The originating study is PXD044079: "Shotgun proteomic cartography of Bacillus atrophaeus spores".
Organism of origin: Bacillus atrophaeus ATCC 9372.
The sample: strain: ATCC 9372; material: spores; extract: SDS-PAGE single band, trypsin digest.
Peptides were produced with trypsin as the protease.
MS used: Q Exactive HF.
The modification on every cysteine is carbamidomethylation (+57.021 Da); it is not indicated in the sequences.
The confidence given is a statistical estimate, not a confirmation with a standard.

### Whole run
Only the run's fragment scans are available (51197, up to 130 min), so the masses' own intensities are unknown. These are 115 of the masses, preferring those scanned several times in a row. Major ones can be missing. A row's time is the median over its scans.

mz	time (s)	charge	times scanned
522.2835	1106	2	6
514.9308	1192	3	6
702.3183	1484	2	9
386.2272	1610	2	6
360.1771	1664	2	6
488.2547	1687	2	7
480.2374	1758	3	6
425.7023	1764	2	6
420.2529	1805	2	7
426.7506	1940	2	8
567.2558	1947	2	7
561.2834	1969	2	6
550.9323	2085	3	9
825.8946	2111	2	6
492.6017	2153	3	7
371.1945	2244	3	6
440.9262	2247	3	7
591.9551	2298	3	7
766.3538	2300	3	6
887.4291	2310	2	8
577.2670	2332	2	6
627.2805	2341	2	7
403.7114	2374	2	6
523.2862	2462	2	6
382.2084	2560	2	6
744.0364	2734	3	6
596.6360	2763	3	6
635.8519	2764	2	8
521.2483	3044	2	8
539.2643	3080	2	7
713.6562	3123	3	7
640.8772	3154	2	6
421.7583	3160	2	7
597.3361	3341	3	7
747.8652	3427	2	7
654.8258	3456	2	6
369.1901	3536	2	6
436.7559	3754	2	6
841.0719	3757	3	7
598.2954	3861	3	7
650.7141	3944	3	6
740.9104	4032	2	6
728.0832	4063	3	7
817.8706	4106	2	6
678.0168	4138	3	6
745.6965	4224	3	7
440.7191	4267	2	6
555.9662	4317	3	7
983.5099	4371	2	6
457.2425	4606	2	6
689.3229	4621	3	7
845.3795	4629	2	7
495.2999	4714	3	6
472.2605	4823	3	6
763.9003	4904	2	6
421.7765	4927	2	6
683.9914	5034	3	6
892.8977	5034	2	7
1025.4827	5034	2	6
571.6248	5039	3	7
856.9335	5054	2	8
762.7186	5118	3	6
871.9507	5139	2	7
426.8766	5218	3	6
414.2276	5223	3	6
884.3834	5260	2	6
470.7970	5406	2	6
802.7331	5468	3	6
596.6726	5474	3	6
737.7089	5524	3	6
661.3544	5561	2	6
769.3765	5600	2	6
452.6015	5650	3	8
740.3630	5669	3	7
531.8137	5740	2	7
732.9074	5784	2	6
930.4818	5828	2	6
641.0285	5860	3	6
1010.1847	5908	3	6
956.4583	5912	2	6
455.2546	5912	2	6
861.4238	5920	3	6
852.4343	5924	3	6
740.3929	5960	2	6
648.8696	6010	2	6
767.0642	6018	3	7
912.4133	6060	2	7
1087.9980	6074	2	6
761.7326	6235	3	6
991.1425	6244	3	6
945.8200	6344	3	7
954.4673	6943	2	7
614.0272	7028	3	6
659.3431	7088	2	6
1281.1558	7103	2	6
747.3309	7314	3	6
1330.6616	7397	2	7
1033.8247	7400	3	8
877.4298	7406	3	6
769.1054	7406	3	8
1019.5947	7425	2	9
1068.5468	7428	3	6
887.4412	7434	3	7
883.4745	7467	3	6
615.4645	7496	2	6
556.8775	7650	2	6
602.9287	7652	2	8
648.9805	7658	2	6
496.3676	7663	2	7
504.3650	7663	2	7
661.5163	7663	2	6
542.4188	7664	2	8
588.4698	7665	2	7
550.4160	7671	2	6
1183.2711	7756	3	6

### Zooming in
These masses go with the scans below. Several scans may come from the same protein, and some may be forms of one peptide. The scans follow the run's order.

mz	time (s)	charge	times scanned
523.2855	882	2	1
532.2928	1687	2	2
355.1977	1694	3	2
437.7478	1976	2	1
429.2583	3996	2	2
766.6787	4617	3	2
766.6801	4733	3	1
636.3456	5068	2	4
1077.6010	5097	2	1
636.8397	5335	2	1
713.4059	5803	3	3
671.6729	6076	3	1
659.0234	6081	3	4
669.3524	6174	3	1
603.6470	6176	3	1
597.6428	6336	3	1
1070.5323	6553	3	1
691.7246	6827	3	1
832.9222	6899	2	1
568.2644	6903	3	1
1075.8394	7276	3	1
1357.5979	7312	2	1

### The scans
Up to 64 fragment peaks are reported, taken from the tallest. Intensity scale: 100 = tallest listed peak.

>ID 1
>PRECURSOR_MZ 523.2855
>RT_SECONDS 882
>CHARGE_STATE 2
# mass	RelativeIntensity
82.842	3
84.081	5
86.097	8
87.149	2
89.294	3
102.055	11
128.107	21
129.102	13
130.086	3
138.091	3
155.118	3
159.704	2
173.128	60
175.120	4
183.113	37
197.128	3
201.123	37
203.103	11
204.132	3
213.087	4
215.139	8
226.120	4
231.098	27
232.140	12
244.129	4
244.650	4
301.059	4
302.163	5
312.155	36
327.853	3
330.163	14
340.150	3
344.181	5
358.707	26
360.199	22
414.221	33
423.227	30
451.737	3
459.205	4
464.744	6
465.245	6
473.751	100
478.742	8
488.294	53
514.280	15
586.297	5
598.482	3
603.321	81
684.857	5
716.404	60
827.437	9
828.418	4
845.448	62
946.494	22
Peak assignments:
  175.120 y1 +R
  232.140 y2 +G
  360.199 y3 +Q
  488.294 y4 +K
  244.650 y4 2+
  603.321 y5 +D
  302.163 y5 2+
  716.404 y6 +I
  358.707 y6 2+
  845.448 y7 +E
  423.227 y7 2+
  946.494 y8 +T
  473.751 y8 2+
  201.123 b2 +VT
  330.163 b3 +E
  586.297 y5-NH3
  827.437 y7-H2O
  828.418 y7-NH3
  414.221 y7-H2O 2+
  464.744 y8-H2O 2+
  183.113 b2-H2O
  312.155 b3-H2O
  173.128 a2
  514.280 parent-H2O 2+
  203.103 TE-CO internal
  213.087 TE-H2O internal
  231.098 TE internal
  244.129 DK internal
  344.181 TEI internal
  459.205 TEID internal
  84.081 imm K-NH3
  86.097 imm L/I
  102.055 imm E
  465.245 y8-H2O 2+ iso1
Best match: VTEIDKQGR - 99%
From: Polyribonucleotide nucleotidyltransferase (pnp, A0ABM5LWP3)

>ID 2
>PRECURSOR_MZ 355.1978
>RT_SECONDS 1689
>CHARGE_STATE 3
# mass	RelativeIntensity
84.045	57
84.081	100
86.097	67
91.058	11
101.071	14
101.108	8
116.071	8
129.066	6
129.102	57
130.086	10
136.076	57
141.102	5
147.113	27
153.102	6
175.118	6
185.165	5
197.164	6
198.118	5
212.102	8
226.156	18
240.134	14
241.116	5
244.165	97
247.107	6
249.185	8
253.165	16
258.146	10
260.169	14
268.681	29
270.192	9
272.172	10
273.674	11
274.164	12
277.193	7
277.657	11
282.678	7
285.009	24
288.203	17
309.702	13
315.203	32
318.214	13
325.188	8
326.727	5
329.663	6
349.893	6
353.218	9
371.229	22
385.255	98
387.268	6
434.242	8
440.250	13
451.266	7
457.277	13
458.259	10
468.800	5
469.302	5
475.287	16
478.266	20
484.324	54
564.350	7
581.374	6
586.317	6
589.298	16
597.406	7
Peak assignments:
  147.113 y1 +K
  244.165 y2 +P
  315.203 y3 +A
  478.266 y4 +Y
  258.146 b2 +KE
  371.229 b3 +L
  458.259 b4 +S
  586.317 b5 +Q
  129.102 y1-H2O
  130.086 y1-NH3
  226.156 y2-H2O
  589.298 y5-NH3
  240.134 b2-H2O
  241.116 b2-NH3
  353.218 b3-H2O
  440.250 b4-H2O
  101.108 a1
  84.045 imm E-H2O
  84.081 imm K-NH3
  86.097 imm L/I
  101.071 imm Q
  136.076 imm Y
Best match: KELSQYAPK - 99%
From: Polyribonucleotide nucleotidyltransferase (pnp, A0ABM5LWP3)
Probable second peptide in the scan: KKPNLVIRP/3 at m/z 355.57, with y1 116.071, y2 272.172, y3 385.255, y4 484.324, b5 581.374, y5 597.406

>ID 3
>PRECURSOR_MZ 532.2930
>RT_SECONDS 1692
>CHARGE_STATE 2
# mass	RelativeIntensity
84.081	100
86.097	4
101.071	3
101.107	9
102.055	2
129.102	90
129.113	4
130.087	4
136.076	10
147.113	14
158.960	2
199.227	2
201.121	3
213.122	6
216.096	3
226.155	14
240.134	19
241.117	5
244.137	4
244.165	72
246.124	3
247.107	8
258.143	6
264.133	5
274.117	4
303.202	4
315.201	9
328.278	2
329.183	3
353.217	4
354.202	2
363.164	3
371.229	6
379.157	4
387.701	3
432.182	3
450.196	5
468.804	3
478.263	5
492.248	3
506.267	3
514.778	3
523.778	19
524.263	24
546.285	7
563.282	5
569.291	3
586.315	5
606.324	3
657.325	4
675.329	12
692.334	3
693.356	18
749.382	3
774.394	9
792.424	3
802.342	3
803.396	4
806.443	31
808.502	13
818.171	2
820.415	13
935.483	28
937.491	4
The same neutral mass as scan 2, in a different charge state and at about the same time. The peaks in common include scan 2's b2, b3, b5, y1, y2, y3 and y4.
Peak assignments:
  147.113 y1 +K
  244.165 y2 +P
  315.201 y3 +A
  478.263 y4 +Y
  606.324 y5 +Q
  693.356 y6 +S
  806.443 y7 +L
  935.483 y8 +E
  258.143 b2 +KE
  371.229 b3 +L
  586.315 b5 +SQ
  749.382 b6 +Y
  820.415 b7 +A
  129.102 y1-H2O
  130.087 y1-NH3
  226.155 y2-H2O
  240.134 b2-H2O
  241.117 b2-NH3
  353.217 b3-H2O
  354.202 b3-NH3
  569.291 b5-NH3
  803.396 b7-NH3
  101.107 a1
  792.424 a7
  523.778 parent-NH3 2+
  201.121 LS internal
  216.096 SQ internal
  329.183 LSQ internal
  363.164 QYA internal
  450.196 SQYA internal
  492.248 LSQY internal
  84.081 imm K-NH3
  86.097 imm L/I
  101.071 imm Q
  102.055 imm E
  136.076 imm Y
Best match: KELSQYAPK - 99%
From: Polyribonucleotide nucleotidyltransferase (pnp, A0ABM5LWP3)
Probable second peptide in the scan: QYVENEGVK/2 at m/z 533.26, with y3 303.202, y5 546.285, y6 675.329, y7 774.394

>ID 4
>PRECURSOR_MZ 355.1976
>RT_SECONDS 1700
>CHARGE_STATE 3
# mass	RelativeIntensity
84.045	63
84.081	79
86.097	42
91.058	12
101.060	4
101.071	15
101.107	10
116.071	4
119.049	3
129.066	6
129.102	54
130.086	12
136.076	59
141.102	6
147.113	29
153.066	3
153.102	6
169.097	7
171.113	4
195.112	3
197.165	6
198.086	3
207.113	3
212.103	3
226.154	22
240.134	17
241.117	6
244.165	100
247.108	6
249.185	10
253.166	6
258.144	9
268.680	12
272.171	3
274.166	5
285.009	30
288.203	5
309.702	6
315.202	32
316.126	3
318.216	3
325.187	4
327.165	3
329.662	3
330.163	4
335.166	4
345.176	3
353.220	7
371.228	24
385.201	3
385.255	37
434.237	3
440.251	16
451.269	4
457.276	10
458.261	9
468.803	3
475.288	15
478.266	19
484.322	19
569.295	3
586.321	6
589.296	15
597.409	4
The same neutral mass as scan 3, in a different charge state and at about the same time. Recurring here: that scan's b2, b3, b5, y1, y2, y3 and y4.
Peak assignments:
  147.113 y1 +K
  244.165 y2 +P
  315.202 y3 +A
  478.266 y4 +Y
  258.144 b2 +KE
  371.228 b3 +L
  458.261 b4 +S
  586.321 b5 +Q
  129.102 y1-H2O
  130.086 y1-NH3
  226.154 y2-H2O
  589.296 y5-NH3
  240.134 b2-H2O
  241.117 b2-NH3
  353.220 b3-H2O
  440.251 b4-H2O
  569.295 b5-NH3
  101.107 a1
  141.102 AP-CO internal
  169.097 AP internal
  330.163 ELS internal
  84.045 imm E-H2O
  84.081 imm K-NH3
  86.097 imm L/I
  101.071 imm Q
  136.076 imm Y
Best match: KELSQYAPK - 99%
From: Polyribonucleotide nucleotidyltransferase (pnp, A0ABM5LWP3)

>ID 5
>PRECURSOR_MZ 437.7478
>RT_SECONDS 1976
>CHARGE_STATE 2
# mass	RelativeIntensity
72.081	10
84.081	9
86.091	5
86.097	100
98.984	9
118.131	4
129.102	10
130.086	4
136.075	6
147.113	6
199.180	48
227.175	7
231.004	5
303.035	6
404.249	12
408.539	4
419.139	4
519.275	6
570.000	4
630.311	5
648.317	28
Peak assignments:
  147.113 y1 +K
  404.249 y4 +TGV
  519.275 y5 +D
  648.317 y6 +E
  227.175 b2 +II
  129.102 y1-H2O
  130.086 y1-NH3
  630.311 y6-H2O
  199.180 a2
  72.081 imm V
  84.081 imm K-NH3
  86.097 imm L/I
Best match: IIEDTGVK - 99%
From: Polyribonucleotide nucleotidyltransferase (pnp, A0ABM5LWP3)

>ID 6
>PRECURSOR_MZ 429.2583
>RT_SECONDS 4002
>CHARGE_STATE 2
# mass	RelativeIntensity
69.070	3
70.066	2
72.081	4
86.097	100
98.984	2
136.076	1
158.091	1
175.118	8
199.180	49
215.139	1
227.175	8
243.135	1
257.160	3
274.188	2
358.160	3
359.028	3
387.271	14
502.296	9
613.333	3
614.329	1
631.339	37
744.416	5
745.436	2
Peak assignments:
  175.118 y1 +R
  274.188 y2 +V
  387.271 y3 +L
  502.296 y4 +D
  631.339 y5 +E
  744.416 y6 +I
  227.175 b2 +II
  158.091 y1-NH3
  257.160 y2-NH3
  613.333 y5-H2O
  199.180 a2
  215.139 IE-CO internal
  243.135 IE internal
  358.160 IED internal
  72.081 imm V
  86.097 imm L/I
Best match: IIEDLVR - 99%
From: Polyribonucleotide nucleotidyltransferase (pnp, A0ABM5LWP3)

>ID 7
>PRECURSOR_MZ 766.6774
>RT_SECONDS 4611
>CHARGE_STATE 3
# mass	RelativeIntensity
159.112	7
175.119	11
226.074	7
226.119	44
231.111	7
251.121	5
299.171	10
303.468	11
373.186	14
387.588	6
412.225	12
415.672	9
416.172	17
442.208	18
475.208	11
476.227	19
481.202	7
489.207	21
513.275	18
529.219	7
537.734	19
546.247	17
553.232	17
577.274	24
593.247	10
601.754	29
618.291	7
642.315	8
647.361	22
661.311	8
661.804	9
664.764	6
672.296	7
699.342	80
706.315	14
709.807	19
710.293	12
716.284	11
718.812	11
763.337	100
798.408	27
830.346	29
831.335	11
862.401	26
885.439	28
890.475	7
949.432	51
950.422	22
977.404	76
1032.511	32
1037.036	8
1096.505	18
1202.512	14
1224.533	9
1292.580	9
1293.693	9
Peak assignments:
  175.119 y1 +R
  476.227 y4 +GPM(ox)
  577.274 y5 +T
  706.315 y6 +E
  763.337 y7 +G
  862.401 y8 +V
  949.432 y9 +S
  1096.505 y10 +F
  661.311 y12 2+ +PQ
  416.172 b3 +FMH
  553.232 b4 +H
  830.346 b6 +YN
  415.672 b6 2+
  977.404 b7 +F
  489.207 b7 2+
  537.734 b8 2+ +P
  1202.512 b9 +Q
  601.754 b9 2+
  718.812 b11 2+ +FS
  412.225 y4-CH4SO
  513.275 y5-CH4SO
  642.315 y6-CH4SO
  699.342 y7-CH4SO
  798.408 y8-CH4SO
  885.439 y9-CH4SO
  1032.511 y10-CH4SO
  529.219 b8-NH3 2+
  593.247 b9-NH3 2+
  709.807 b11-H2O 2+
  710.293 b11-NH3 2+
  251.121 a2
  226.119 PQ internal
  373.186 FPQ internal
Best match: FMHHYNFPQFSVGETGPM(ox)R - 99%
From: Polyribonucleotide nucleotidyltransferase (pnp, A0ABM5LWP3)

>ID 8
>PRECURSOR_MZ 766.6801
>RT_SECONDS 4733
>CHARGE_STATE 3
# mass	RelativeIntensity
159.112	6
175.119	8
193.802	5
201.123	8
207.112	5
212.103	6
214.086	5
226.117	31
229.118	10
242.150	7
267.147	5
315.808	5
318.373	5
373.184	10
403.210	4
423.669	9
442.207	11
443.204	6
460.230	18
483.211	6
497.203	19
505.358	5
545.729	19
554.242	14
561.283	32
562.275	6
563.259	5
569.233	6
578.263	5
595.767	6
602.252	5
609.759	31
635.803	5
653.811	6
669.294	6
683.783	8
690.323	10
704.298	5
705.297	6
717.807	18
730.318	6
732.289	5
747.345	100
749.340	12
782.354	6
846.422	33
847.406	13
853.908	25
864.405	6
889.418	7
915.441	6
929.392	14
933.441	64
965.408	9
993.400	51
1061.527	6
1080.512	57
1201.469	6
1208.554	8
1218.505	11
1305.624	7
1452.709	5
Peak assignments:
  175.119 y1 +R
  403.210 y3 +PM
  460.230 y4 +G
  561.283 y5 +T
  690.323 y6 +E
  747.345 y7 +G
  846.422 y8 +V
  933.441 y9 +S
  1080.512 y10 +F
  1208.554 y11 +Q
  1305.624 y12 +P
  1452.709 y13 +F
  569.233 b4
  732.289 b5 +Y
  423.669 b6 2+ +N
  993.400 b7 +F
  497.203 b7 2+
  545.729 b8 2+ +P
  1218.505 b9 +Q
  609.759 b9 2+
  443.204 y4-NH3
  730.318 y7-NH3
  915.441 y9-H2O
  1201.469 b9-NH3
  717.807 b11-H2O 2+
  704.298 a5
  965.408 a7
  226.117 PQ internal
  373.184 FPQ internal
Best match: FM(ox)HHYNFPQFSVGETGPMR - 99%
From: Polyribonucleotide nucleotidyltransferase (pnp, A0ABM5LWP3)

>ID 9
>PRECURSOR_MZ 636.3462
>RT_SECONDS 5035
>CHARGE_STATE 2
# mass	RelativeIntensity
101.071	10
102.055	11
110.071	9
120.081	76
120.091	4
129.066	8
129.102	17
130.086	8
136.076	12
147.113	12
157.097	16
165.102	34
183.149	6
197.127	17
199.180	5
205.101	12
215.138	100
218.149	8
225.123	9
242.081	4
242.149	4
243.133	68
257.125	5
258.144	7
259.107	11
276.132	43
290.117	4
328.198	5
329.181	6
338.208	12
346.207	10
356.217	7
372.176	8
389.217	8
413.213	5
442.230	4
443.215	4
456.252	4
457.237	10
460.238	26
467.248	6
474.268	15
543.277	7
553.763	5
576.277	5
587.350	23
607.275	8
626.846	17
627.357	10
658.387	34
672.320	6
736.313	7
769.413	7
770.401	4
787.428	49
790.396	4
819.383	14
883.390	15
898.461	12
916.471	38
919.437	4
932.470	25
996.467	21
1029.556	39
Peak assignments:
  147.113 y1 +K
  218.149 y2 +A
  346.207 y3 +Q
  474.268 y4 +Q
  587.350 y5 +L
  658.387 y6 +A
  787.428 y7 +E
  916.471 y8 +E
  1029.556 y9 +L
  243.133 b2 +EI
  356.217 b3 +L
  129.102 y1-H2O
  130.086 y1-NH3
  328.198 y3-H2O
  329.181 y3-NH3
  456.252 y4-H2O
  457.237 y4-NH3
  769.413 y7-H2O
  770.401 y7-NH3
  898.461 y8-H2O
  225.123 b2-H2O
  338.208 b3-H2O
  467.248 b4-H2O
  102.055 a1
  215.138 a2
  242.149 LQ internal
  257.125 QQ internal
  372.176 LEE internal
  442.230 EALQ internal
  443.215 LEEA internal
  101.071 imm Q
Best match: EILEEALQQAK - 99%
From: Polyribonucleotide nucleotidyltransferase (pnp, A0ABM5LWP3)
Probable second peptide in the scan: FQLFEM(ox)PSEK/2 at m/z 636.30, with b2 276.132, b3 389.217, y4 460.238, y5 607.275, y6 736.313, y7 883.390, y8 996.467

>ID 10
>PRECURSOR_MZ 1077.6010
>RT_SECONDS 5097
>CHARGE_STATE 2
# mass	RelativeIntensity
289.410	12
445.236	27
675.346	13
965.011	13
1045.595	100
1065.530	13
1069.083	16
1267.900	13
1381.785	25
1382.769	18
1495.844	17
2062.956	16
Peak assignments:
  445.236 y5
  1381.785 y13
  1495.844 y14 +N
  1382.769 b12
  1045.595 parent-CH4SO 2+
  1069.083 parent-NH3 2+
Best match: ILTM(ox)AINPDKIRDVIGPSGK - 60% or something unlisted - 40%
From: Polyribonucleotide nucleotidyltransferase (pnp, A0ABM5LWP3), if the peptide is right

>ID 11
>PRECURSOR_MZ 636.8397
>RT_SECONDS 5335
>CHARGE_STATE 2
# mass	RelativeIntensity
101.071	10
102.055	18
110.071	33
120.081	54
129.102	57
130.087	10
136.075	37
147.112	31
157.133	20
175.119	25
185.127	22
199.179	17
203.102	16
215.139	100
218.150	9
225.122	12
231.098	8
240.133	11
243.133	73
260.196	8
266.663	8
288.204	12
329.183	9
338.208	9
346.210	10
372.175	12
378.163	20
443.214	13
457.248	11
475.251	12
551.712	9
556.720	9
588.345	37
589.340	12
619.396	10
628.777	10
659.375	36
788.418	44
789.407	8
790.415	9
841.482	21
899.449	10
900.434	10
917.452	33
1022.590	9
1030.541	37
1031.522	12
Against scan 9, the neutral mass is about 0.99 Da heavier. The peaks in common include scan 9's b2, y1, y2 and y3. Shifted by that mass: that scan's y4 to 475.251, y5 to 588.345, y6 to 659.375, y7 to 788.418, y8 to 917.452.
Peak assignments:
  147.112 y1 +K
  218.150 y2 +A
  346.210 y3 +Q
  475.251 y4 +Q(deam)
  588.345 y5 +L
  659.375 y6 +A
  788.418 y7 +E
  917.452 y8 +E
  1030.541 y9 +L
  243.133 b2 +EI
  129.102 y1-H2O
  130.087 y1-NH3
  329.183 y3-NH3
  899.449 y8-H2O
  900.434 y8-NH3
  225.122 b2-H2O
  338.208 b3-H2O
  102.055 a1
  215.139 a2
  157.133 AL-CO internal
  185.127 AL internal
  372.175 LEE internal
  443.214 LEEA internal
  101.071 imm Q
Best match: EILEEALQ(deam)QAK - 95% or EILEEALQQ(deam)AK - 5%
From: Polyribonucleotide nucleotidyltransferase (pnp, A0ABM5LWP3)

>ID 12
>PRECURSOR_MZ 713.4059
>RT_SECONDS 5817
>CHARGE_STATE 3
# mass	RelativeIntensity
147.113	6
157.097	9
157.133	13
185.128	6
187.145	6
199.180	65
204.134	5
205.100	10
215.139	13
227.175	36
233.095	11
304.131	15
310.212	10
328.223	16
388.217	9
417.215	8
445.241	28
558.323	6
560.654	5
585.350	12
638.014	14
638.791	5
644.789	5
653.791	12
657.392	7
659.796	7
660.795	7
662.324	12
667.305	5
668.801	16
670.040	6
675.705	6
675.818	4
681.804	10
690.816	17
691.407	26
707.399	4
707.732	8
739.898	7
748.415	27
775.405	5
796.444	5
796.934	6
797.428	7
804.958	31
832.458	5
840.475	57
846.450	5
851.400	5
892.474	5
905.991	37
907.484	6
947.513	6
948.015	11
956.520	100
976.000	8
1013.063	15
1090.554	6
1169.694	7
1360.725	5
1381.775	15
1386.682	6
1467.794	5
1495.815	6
Peak assignments:
  147.113 y1 +K
  204.134 y2 +G
  388.217 y4 +PS
  445.241 y5 +G
  558.323 y6 +I
  657.392 y7 +V
  1169.694 y11
  585.350 y11 2+
  1381.775 y13 +PD
  1495.815 y14 +N
  748.415 y14 2+
  804.958 y15 2+ +I
  840.475 y16 2+ +A
  905.991 y17 2+ +M
  956.520 y18 2+ +T
  638.014 y18 3+
  1013.063 y19 2+ +L
  675.705 y19 3+
  227.175 b2 +IL
  328.223 b3 +T
  739.898 y14-NH3 2+
  796.444 y15-NH3 2+
  947.513 y18-H2O 2+
  948.015 y18-NH3 2+
  310.212 b3-H2O
  199.180 a2
  707.399 parent-H2O 3+
  707.732 parent-NH3 3+
  157.133 AI-CO internal
  185.128 AI internal
  187.145 LT-CO internal
  205.100 TM-CO internal
  215.139 LT internal
  233.095 TM internal
  304.131 TMA internal
  417.215 LTMA internal
Best match: ILTMAINPDKIRDVIGPSGK - 99%
From: Polyribonucleotide nucleotidyltransferase (pnp, A0ABM5LWP3)

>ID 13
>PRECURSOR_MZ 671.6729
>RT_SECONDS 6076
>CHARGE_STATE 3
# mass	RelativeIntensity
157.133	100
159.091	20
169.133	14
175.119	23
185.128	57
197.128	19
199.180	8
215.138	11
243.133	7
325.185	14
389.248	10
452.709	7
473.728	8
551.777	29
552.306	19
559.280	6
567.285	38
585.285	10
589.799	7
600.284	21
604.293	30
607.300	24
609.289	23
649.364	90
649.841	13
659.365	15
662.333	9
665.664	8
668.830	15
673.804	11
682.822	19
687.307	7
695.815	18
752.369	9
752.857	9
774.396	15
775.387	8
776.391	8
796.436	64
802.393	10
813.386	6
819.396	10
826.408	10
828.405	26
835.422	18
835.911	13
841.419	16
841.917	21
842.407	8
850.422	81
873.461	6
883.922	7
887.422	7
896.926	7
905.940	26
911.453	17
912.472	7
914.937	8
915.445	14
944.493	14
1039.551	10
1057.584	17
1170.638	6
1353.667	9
Peak assignments:
  175.119 y1 +R
  389.248 y3 +TI
  552.306 y4 +Y
  649.364 y5 +P
  325.185 y5 2+
  796.436 y6 +F
  911.453 y7 +D
  1039.551 y8 +K
  695.815 y11 2+ +PSE(ca)
  752.369 y12 2+ +I
  850.422 y14 2+ +PV
  567.285 y14 3+
  914.937 y15 2+ +E
  185.128 b2 +AL
  551.777 b10 2+
  609.289 b11 2+ +D
  682.822 b12 2+ +F
  687.307 y11-NH3 2+
  841.419 y14-H2O 2+
  841.917 y14-NH3 2+
  905.940 y15-H2O 2+
  600.284 b11-H2O 2+
  157.133 a2
  665.664 parent-H2O 3+
  169.133 PV-CO internal
  197.128 PV internal
  215.138 TI internal
  243.133 LE internal
  915.445 y15 2+ iso1
Best match: ALEPVIPSEKDFPYTIR + a calcium ion in place of two protons (+37.947 Da) (site open) - 90%
From: Polyribonucleotide nucleotidyltransferase (pnp, A0ABM5LWP3)

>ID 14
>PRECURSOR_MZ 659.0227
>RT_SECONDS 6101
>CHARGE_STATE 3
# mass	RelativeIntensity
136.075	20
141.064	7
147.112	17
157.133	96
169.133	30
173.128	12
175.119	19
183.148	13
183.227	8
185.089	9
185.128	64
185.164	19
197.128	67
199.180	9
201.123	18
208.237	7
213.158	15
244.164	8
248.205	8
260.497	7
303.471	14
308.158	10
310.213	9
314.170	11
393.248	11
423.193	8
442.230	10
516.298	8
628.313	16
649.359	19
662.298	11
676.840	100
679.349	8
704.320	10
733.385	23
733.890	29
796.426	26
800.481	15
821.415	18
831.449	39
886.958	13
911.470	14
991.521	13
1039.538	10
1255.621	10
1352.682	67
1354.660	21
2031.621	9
Relative to scan 13, the neutral mass is about 37.95 Da lighter. Shared peaks include scan 13's b2, y1, y5, y6, y7 and y8. Shifted by that mass, divided by the ion's charge: scan 13's y11 2+ to 676.840, y12 2+ to 733.385, y14 2+ to 831.449.
Peak assignments:
  175.119 y1 +R
  649.359 y5
  796.426 y6 +F
  911.470 y7 +D
  1039.538 y8 +K
  1255.621 y10 +SE
  628.313 y10 2+
  1352.682 y11 +P
  676.840 y11 2+
  733.385 y12 2+ +I
  831.449 y14 2+ +PV
  185.128 b2 +AL
  314.170 b3 +E
  886.958 y15-H2O 2+
  157.133 a2
  169.133 PV-CO internal
  185.164 VI-CO internal
  197.128 PV internal
  213.158 VI internal
  310.213 PVI internal
  442.230 PSEK internal
  704.320 PSEKDF internal
  136.075 imm Y
  733.890 y12 2+ iso1
Best match: ALEPVIPSEKDFPYTIR - 99%
From: Polyribonucleotide nucleotidyltransferase (pnp, A0ABM5LWP3)

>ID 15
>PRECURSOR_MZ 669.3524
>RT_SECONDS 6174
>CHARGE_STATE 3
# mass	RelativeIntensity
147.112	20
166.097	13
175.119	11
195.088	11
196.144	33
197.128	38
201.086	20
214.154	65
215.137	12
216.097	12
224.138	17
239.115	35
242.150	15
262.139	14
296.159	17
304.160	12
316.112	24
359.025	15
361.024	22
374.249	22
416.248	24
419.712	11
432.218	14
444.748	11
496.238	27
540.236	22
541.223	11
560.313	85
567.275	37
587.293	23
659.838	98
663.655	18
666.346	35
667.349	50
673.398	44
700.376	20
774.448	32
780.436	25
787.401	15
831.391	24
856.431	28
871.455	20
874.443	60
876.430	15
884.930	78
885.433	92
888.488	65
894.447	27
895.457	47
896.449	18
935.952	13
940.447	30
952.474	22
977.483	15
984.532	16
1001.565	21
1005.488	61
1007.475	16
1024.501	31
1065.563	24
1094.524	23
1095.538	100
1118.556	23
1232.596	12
Peak assignments:
  147.112 y1 +K
  374.249 y3 +AR
  560.313 y5 +GE
  673.398 y6 +L
  774.448 y7 +T
  888.488 y8 +N
  444.748 y8 2+
  1001.565 y9 +L
  587.293 b5
  700.376 b6 +L
  787.401 b7 +S
  874.443 b8 +S
  1005.488 b9 +M
  1118.556 b10 +L
  1232.596 b11 +N
  871.455 y8-NH3
  984.532 y9-NH3
  856.431 b8-H2O
  977.483 a9
Best match: GRMEILSSMLNTLGEARK - 90%
From: Polyribonucleotide nucleotidyltransferase (pnp, A0ABM5LWP3)
Probable second peptide in the scan: QIAEDIVASFDK/2 at m/z 668.34, with b2 242.150, y2 262.139, y4 496.238, y5 567.275, y6 666.346, y8 894.447, y10 1094.524

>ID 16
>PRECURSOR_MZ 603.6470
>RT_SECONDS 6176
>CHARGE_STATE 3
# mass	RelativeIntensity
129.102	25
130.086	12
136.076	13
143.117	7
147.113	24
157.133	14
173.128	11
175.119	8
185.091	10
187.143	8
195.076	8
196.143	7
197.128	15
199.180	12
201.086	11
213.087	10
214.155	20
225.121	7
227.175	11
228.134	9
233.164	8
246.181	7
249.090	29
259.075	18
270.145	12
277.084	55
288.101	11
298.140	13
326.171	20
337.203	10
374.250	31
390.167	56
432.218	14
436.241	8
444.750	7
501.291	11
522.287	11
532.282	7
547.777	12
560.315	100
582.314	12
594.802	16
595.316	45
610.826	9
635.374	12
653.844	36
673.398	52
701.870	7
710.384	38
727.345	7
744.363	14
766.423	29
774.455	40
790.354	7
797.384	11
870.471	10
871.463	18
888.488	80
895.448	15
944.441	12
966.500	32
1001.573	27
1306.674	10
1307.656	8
Relative to scan 15, the neutral mass is about 197.12 Da lighter. Shared peaks include scan 15's y1, y3, y5, y6, y7, y8, y8 2+ and y9. Shifted by that mass: scan 15's b5 to 390.167 (b3 here).
Peak assignments:
  147.113 y1 +K
  374.250 y3 +AR
  560.315 y5 +GE
  673.398 y6 +L
  337.203 y6 2+
  774.455 y7 +T
  888.488 y8 +N
  444.750 y8 2+
  1001.573 y9 +L
  501.291 y9 2+
  1306.674 y12 +SSM
  653.844 y12 2+
  710.384 y13 2+ +L
  277.084 b2 +M(ox)E
  390.167 b3 +I
  129.102 y1-H2O
  130.086 y1-NH3
  870.471 y8-H2O
  871.463 y8-NH3
  436.241 y8-NH3 2+
  701.870 y13-NH3 2+
  213.087 b2-CH4SO
  259.075 b2-H2O
  326.171 b3-CH4SO
  744.363 b7-CH4SO
  790.354 b7-H2O
  249.090 a2
  582.314 parent-CH4SO 3+
  199.180 IL-CO internal
  201.086 EA internal
  227.175 IL internal
  228.134 LN internal
Best match: M(ox)EILSSMLNTLGEARK - 99%
From: Polyribonucleotide nucleotidyltransferase (pnp, A0ABM5LWP3)

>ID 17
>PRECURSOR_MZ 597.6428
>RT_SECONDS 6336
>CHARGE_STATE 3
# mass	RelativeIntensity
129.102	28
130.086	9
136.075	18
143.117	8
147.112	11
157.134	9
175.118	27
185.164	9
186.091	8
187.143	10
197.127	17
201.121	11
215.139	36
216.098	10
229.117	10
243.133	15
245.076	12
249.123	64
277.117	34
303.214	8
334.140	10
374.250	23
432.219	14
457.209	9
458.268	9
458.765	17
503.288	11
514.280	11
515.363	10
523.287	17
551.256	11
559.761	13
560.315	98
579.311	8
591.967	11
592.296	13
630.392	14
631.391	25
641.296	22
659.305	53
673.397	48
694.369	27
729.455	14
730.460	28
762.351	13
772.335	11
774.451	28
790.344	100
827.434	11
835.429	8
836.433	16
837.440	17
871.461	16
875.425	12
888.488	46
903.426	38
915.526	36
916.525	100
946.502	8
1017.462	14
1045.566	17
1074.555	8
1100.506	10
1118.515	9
Peak assignments:
  147.112 y1 +K
  303.214 y2 +R
  374.250 y3 +A
  503.288 y4 +E
  560.315 y5 +G
  673.397 y6 +L
  774.451 y7 +T
  888.488 y8 +N
  659.305 b6
  790.344 b7 +M
  903.426 b8 +L
  1017.462 b9 +N
  1118.515 b10 +T
  129.102 y1-H2O
  130.086 y1-NH3
  871.461 y8-NH3
  641.296 b6-H2O
  772.335 b7-H2O
  1100.506 b10-H2O
  762.351 a7
  591.967 parent-NH3 3+
  187.143 TL-CO internal
  197.127 TL-H2O internal
  201.121 LS internal
  215.139 TL internal
  216.098 NT internal
  592.296 parent-NH3 3+ iso1
Best match: M(ox)E(-h2o)ILSSMLNTLGEARK - 30% or M(ox)EILS(-h2o)SMLNTLGEARK - 25% or M(ox)EILSS(-h2o)MLNTLGEARK - 25% or ME(-h2o)ILSSM(ox)LNTLGEARK - 5%
From: Polyribonucleotide nucleotidyltransferase (pnp, A0ABM5LWP3)

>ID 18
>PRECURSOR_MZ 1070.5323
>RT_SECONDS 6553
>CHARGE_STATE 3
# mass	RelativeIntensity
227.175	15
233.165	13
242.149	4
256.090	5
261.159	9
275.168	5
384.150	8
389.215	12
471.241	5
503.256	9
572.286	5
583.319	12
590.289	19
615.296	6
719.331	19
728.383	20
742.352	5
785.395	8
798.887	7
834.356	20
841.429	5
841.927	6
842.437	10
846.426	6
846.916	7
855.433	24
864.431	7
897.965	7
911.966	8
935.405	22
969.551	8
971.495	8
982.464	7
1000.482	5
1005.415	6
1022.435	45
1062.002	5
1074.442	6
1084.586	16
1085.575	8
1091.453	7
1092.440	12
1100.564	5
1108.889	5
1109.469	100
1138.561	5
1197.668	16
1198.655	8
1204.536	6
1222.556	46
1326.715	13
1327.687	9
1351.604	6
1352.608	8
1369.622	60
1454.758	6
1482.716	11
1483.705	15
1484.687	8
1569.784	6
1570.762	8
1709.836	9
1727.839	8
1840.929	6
Peak assignments:
  275.168 y2 +QK
  389.215 y3 +N
  503.256 y4 +N
  590.289 y5 +S
  719.331 y6 +E
  834.356 y7 +D
  935.405 y8 +T
  1022.435 y9 +S
  1109.469 y10 +S
  1222.556 y11 +I
  1369.622 y12 +F
  1482.716 y13 +I
  227.175 b2 +II
  471.241 b4 +ED
  572.286 b5 +T
  728.383 b7 +GV
  969.551 b9 +KI
  1084.586 b10 +D
  1197.668 b11 +I
  1326.715 b12 +E
  1454.758 b13 +Q
  1569.784 b14 +D
  785.395 b14 2+
  1727.839 b16 +GT
  864.431 b16 2+
  1840.929 b17 +I
  1005.415 y9-NH3
  1091.453 y10-H2O
  1092.440 y10-NH3
  1204.536 y11-H2O
  1351.604 y12-H2O
  1352.608 y12-NH3
  1483.705 y27-NH3 2+
  1709.836 b16-H2O
  855.433 b16-H2O 2+
  911.966 b17-H2O 2+
  1085.575 b20-H2O 2+
  233.165 IF-CO internal
  261.159 IF internal
Best match: IIEDTGVKIDIEQDGTIFISSTDESNNQK - 99%
From: Polyribonucleotide nucleotidyltransferase (pnp, A0ABM5LWP3)

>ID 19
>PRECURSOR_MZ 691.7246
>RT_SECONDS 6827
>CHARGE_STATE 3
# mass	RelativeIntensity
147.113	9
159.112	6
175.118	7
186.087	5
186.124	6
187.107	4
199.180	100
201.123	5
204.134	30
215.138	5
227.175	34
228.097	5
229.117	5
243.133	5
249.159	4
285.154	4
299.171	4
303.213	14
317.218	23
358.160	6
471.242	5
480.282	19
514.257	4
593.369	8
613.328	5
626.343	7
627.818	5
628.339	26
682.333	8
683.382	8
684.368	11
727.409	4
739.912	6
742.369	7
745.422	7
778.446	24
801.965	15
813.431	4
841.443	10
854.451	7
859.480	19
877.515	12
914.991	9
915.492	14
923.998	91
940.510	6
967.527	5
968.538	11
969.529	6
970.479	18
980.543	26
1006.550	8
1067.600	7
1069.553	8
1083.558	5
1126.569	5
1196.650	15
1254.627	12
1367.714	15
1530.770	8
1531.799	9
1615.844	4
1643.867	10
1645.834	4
Peak assignments:
  147.113 y1 +K
  204.134 y2 +G
  317.218 y3 +L
  159.112 y3 2+
  480.282 y4 +Y
  593.369 y5 +L
  778.446 y7 +GQ
  877.515 y8 +V
  1006.550 y9 +E
  745.422 y13 2+
  801.965 y14 2+ +L
  859.480 y15 2+ +D
  923.998 y16 2+ +E
  980.543 y17 2+ +I
  227.175 b2 +II
  471.242 b4 +ED
  968.538 b8
  1067.600 b9 +V
  1196.650 b10 +E
  186.124 y2-H2O
  187.107 y2-NH3
  914.991 y16-H2O 2+
  915.492 y16-NH3 2+
  199.180 a2
  186.087 GQ internal
  201.123 DL-CO internal
  215.138 IE-CO internal
  229.117 DL internal
  243.133 IE internal
  285.154 VGQ internal
  299.171 GQL internal
  358.160 IED internal
  514.257 REVE internal
Best match: IIEDLVREVEVGQLYLGK - 99%
From: Polyribonucleotide nucleotidyltransferase (pnp, A0ABM5LWP3)

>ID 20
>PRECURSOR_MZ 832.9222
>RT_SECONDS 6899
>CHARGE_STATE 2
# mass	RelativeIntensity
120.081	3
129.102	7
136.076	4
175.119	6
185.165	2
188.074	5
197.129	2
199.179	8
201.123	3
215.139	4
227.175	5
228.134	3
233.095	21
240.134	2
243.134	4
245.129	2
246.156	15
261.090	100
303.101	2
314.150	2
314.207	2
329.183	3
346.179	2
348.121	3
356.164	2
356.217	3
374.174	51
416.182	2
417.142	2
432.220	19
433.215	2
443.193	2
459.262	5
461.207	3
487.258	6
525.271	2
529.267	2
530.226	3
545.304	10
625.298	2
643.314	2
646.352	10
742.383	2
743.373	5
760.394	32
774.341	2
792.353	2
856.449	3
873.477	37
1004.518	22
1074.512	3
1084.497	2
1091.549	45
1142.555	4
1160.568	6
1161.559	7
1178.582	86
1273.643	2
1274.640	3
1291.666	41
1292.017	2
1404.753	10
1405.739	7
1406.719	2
Peak assignments:
  175.119 y1 +R
  246.156 y2 +A
  432.220 y4 +GE
  545.304 y5 +L
  646.352 y6 +T
  760.394 y7 +N
  873.477 y8 +L
  1004.518 y9 +M
  1091.549 y10 +S
  1178.582 y11 +S
  1291.666 y12 +L
  1404.753 y13 +I
  261.090 b2 +ME
  374.174 b3 +I
  487.258 b4 +L
  742.383 y7-H2O
  743.373 y7-NH3
  856.449 y8-NH3
  1160.568 y11-H2O
  1161.559 y11-NH3
  1274.640 y12-NH3
  356.164 b3-H2O
  643.314 b6-H2O
  233.095 a2
  346.179 a3
  459.262 a4
  197.129 TL-H2O internal
  199.179 IL-CO internal
  201.123 LS internal
  215.139 TL internal
  227.175 IL internal
  228.134 LN internal
  243.134 EI internal
  314.207 ILS internal
  329.183 LNT internal
  356.217 EIL internal
Best match: MEILSSMLNTLGEAR - 99%
From: Polyribonucleotide nucleotidyltransferase (pnp, A0ABM5LWP3)

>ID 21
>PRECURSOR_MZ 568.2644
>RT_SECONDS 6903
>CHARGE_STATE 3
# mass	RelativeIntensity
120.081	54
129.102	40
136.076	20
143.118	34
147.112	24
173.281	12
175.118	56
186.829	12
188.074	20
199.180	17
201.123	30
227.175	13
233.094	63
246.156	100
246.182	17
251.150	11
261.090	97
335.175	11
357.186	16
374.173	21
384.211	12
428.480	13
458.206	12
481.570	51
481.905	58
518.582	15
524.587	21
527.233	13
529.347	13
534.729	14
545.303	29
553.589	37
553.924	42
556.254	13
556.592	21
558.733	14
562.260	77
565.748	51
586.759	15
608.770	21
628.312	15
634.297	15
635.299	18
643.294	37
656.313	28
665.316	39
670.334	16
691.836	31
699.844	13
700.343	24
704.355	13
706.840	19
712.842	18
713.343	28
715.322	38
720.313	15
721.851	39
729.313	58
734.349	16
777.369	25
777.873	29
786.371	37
Peak assignments:
  175.118 y1 +R
  246.156 y2 +A
  608.770 y11 2+
  665.316 y12 2+ +L
  721.851 y13 2+ +I
  481.570 y13 3+
  786.371 y14 2+ +E
  524.587 y14 3+
  261.090 b2 +ME
  374.173 b3 +I
  712.842 y13-H2O 2+
  713.343 y13-NH3 2+
  777.369 y14-H2O 2+
  233.094 a2
  562.260 parent-H2O 3+
  481.905 y13 3+ iso1
  777.873 y14-H2O 2+ iso1
Best match: MEILSSMLNTLGEAR with a calcium ion in place of two protons (+37.947 Da) (unlocalised) - 30% or something unlisted - 70%
From: Polyribonucleotide nucleotidyltransferase (pnp, A0ABM5LWP3), if the peptide is right

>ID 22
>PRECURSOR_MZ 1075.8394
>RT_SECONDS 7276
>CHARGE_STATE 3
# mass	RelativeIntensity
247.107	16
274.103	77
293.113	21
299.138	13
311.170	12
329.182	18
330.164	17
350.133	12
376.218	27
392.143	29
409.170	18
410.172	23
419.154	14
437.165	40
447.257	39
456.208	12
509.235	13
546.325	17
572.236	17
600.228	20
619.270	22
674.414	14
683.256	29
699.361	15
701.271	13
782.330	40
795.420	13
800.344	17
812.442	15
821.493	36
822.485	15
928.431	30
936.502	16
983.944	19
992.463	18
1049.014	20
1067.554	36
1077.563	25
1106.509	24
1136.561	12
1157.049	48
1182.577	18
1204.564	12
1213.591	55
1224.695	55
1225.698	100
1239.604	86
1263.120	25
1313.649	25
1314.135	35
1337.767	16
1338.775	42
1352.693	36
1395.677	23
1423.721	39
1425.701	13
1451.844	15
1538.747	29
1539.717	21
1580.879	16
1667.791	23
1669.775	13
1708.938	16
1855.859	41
Peak assignments:
  376.218 y4
  447.257 y5 +A
  546.325 y6 +V
  674.414 y7 +K
  821.493 y8 +F
  936.502 y9 +D
  1067.554 y10 +M
  1182.577 y11 +D
  1239.604 y12 +G
  1352.693 y13 +L
  1423.721 y14 +A
  1538.747 y15 +D
  1667.791 y16 +E
  1855.859 y18 +GM
  928.431 y18 2+
  992.463 y19 2+ +Q
  1049.014 y20 2+ +I
  1106.509 y21 2+ +D
  1157.049 y22 2+ +T
  1213.591 y23 2+ +L
  1263.120 y24 2+ +V
  1313.649 y25 2+ +T
  274.103 b3 +SGE
  437.165 b4 +Y
  600.228 b5 +Y
  701.271 b6 +T
  800.344 b7 +V
  983.944 y19-NH3 2+
  1204.564 y23-H2O 2+
  419.154 b4-H2O
  683.256 b6-H2O
  782.330 b7-H2O
  409.170 a4
  572.236 a5
  293.113 EY internal
  329.182 VAGT internal
  330.164 LTD internal
  350.133 GEY internal
Best match: SGEYYTVLTDIQGMEDALGDMDFKVAGTAK - 99%
From: Polyribonucleotide nucleotidyltransferase (pnp, A0ABM5LWP3)

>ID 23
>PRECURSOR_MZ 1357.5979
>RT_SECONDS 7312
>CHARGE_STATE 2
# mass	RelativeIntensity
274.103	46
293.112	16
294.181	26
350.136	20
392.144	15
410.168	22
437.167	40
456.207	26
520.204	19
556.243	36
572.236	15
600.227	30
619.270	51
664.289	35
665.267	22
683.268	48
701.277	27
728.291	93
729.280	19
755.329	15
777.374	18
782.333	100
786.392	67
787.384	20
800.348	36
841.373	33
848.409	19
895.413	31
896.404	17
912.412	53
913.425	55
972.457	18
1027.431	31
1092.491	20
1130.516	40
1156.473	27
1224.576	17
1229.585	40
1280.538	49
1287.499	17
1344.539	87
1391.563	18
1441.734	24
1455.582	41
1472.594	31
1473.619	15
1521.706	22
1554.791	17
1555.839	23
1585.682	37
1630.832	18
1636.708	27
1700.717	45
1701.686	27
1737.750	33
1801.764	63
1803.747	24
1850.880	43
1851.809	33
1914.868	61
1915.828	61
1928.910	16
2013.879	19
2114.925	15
Against scan 22, the neutral mass is about 511.32 Da lighter. Shared peaks include scan 22's b3, b4, b5, b6 and b7. Shifted by that mass: that scan's y10 to 556.243 (y4 here), y12 to 728.291 (y6 here), y13 to 841.373 (y7 here), y14 to 912.412 (y8 here), y15 to 1027.431 (y9 here).
Peak assignments:
  294.181 y2 +FK
  556.243 y4 +M(ox)D
  728.291 y6 +GD
  841.373 y7 +L
  912.412 y8 +A
  1027.431 y9 +D
  1156.473 y10 +E
  1287.499 y11 +M
  1344.539 y12 +G
  1472.594 y13 +Q
  1585.682 y14 +I
  1700.717 y15 +D
  1801.764 y16 +T
  1914.868 y17 +L
  2013.879 y18 +V
  2114.925 y19 +T
  274.103 b3 +SGE
  437.167 b4 +Y
  600.227 b5 +Y
  701.277 b6 +T
  800.348 b7 +V
  913.425 b8 +L
  664.289 y6-CH4SO
  777.374 y7-CH4SO
  848.409 y8-CH4SO
  1280.538 y12-CH4SO
  1455.582 y13-NH3
  1636.708 y15-CH4SO
  1737.750 y16-CH4SO
  1130.516 y20-H2O 2+
  683.268 b6-H2O
  782.333 b7-H2O
  895.413 b8-H2O
  1224.576 b11-H2O
  572.236 a5
  293.112 EY internal
  350.136 GEY internal
Best match: SGEYYTVLTDIQGMEDALGDM(ox)DFK - 99%
From: Polyribonucleotide nucleotidyltransferase (pnp, A0ABM5LWP3)

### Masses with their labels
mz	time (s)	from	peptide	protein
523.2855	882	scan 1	VTEIDKQGR	pnp
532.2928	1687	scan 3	KELSQYAPK	pnp
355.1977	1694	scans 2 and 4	KELSQYAPK	pnp
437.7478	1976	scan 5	IIEDTGVK	pnp
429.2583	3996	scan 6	IIEDLVR	pnp
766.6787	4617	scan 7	FMHHYNFPQFSVGETGPM(ox)R	pnp
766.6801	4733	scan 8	FM(ox)HHYNFPQFSVGETGPMR	pnp
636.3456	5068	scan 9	EILEEALQQAK	pnp
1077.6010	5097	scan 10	ILTM(ox)AINPDKIRDVIGPSGK (uncertain)	pnp, if the peptide is right
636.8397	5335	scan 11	EILEEALQ(deam)QAK (site uncertain)	pnp
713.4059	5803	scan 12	ILTMAINPDKIRDVIGPSGK	pnp
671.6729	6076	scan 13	ALEPVIPSEKDFPYTIR and a calcium ion in place of two protons (+37.947 Da), position not fixed by the fragments	pnp
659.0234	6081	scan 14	ALEPVIPSEKDFPYTIR	pnp
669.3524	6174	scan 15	GRMEILSSMLNTLGEARK	pnp
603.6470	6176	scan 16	M(ox)EILSSMLNTLGEARK	pnp
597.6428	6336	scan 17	M(ox)E(-h2o)ILSSMLNTLGEARK (site uncertain)	pnp
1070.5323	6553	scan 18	IIEDTGVKIDIEQDGTIFISSTDESNNQK	pnp
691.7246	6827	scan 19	IIEDLVREVEVGQLYLGK	pnp
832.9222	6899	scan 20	MEILSSMLNTLGEAR	pnp
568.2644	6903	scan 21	MEILSSMLNTLGEAR + a calcium ion in place of two protons (+37.947 Da) (site open) (only a guess)	pnp, if the peptide is right
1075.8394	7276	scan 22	SGEYYTVLTDIQGMEDALGDMDFKVAGTAK	pnp
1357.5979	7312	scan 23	SGEYYTVLTDIQGMEDALGDM(ox)DFK	pnp

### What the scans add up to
- Scans 1, 2, 3, 4, 5, 6, 7, 8, 9, 11, 12, 13, 14, 15, 16, 17, 18, 19, 20, 22 and 23: 15 peptides of Polyribonucleotide nucleotidyltransferase (pnp, A0ABM5LWP3). These scans cover residues 377-395, 411-427, 472-501, 518-528, 530-575, 580-608, 612-629 and 677-685 of its 705 residues. Scans 10 and 21 may belong here too.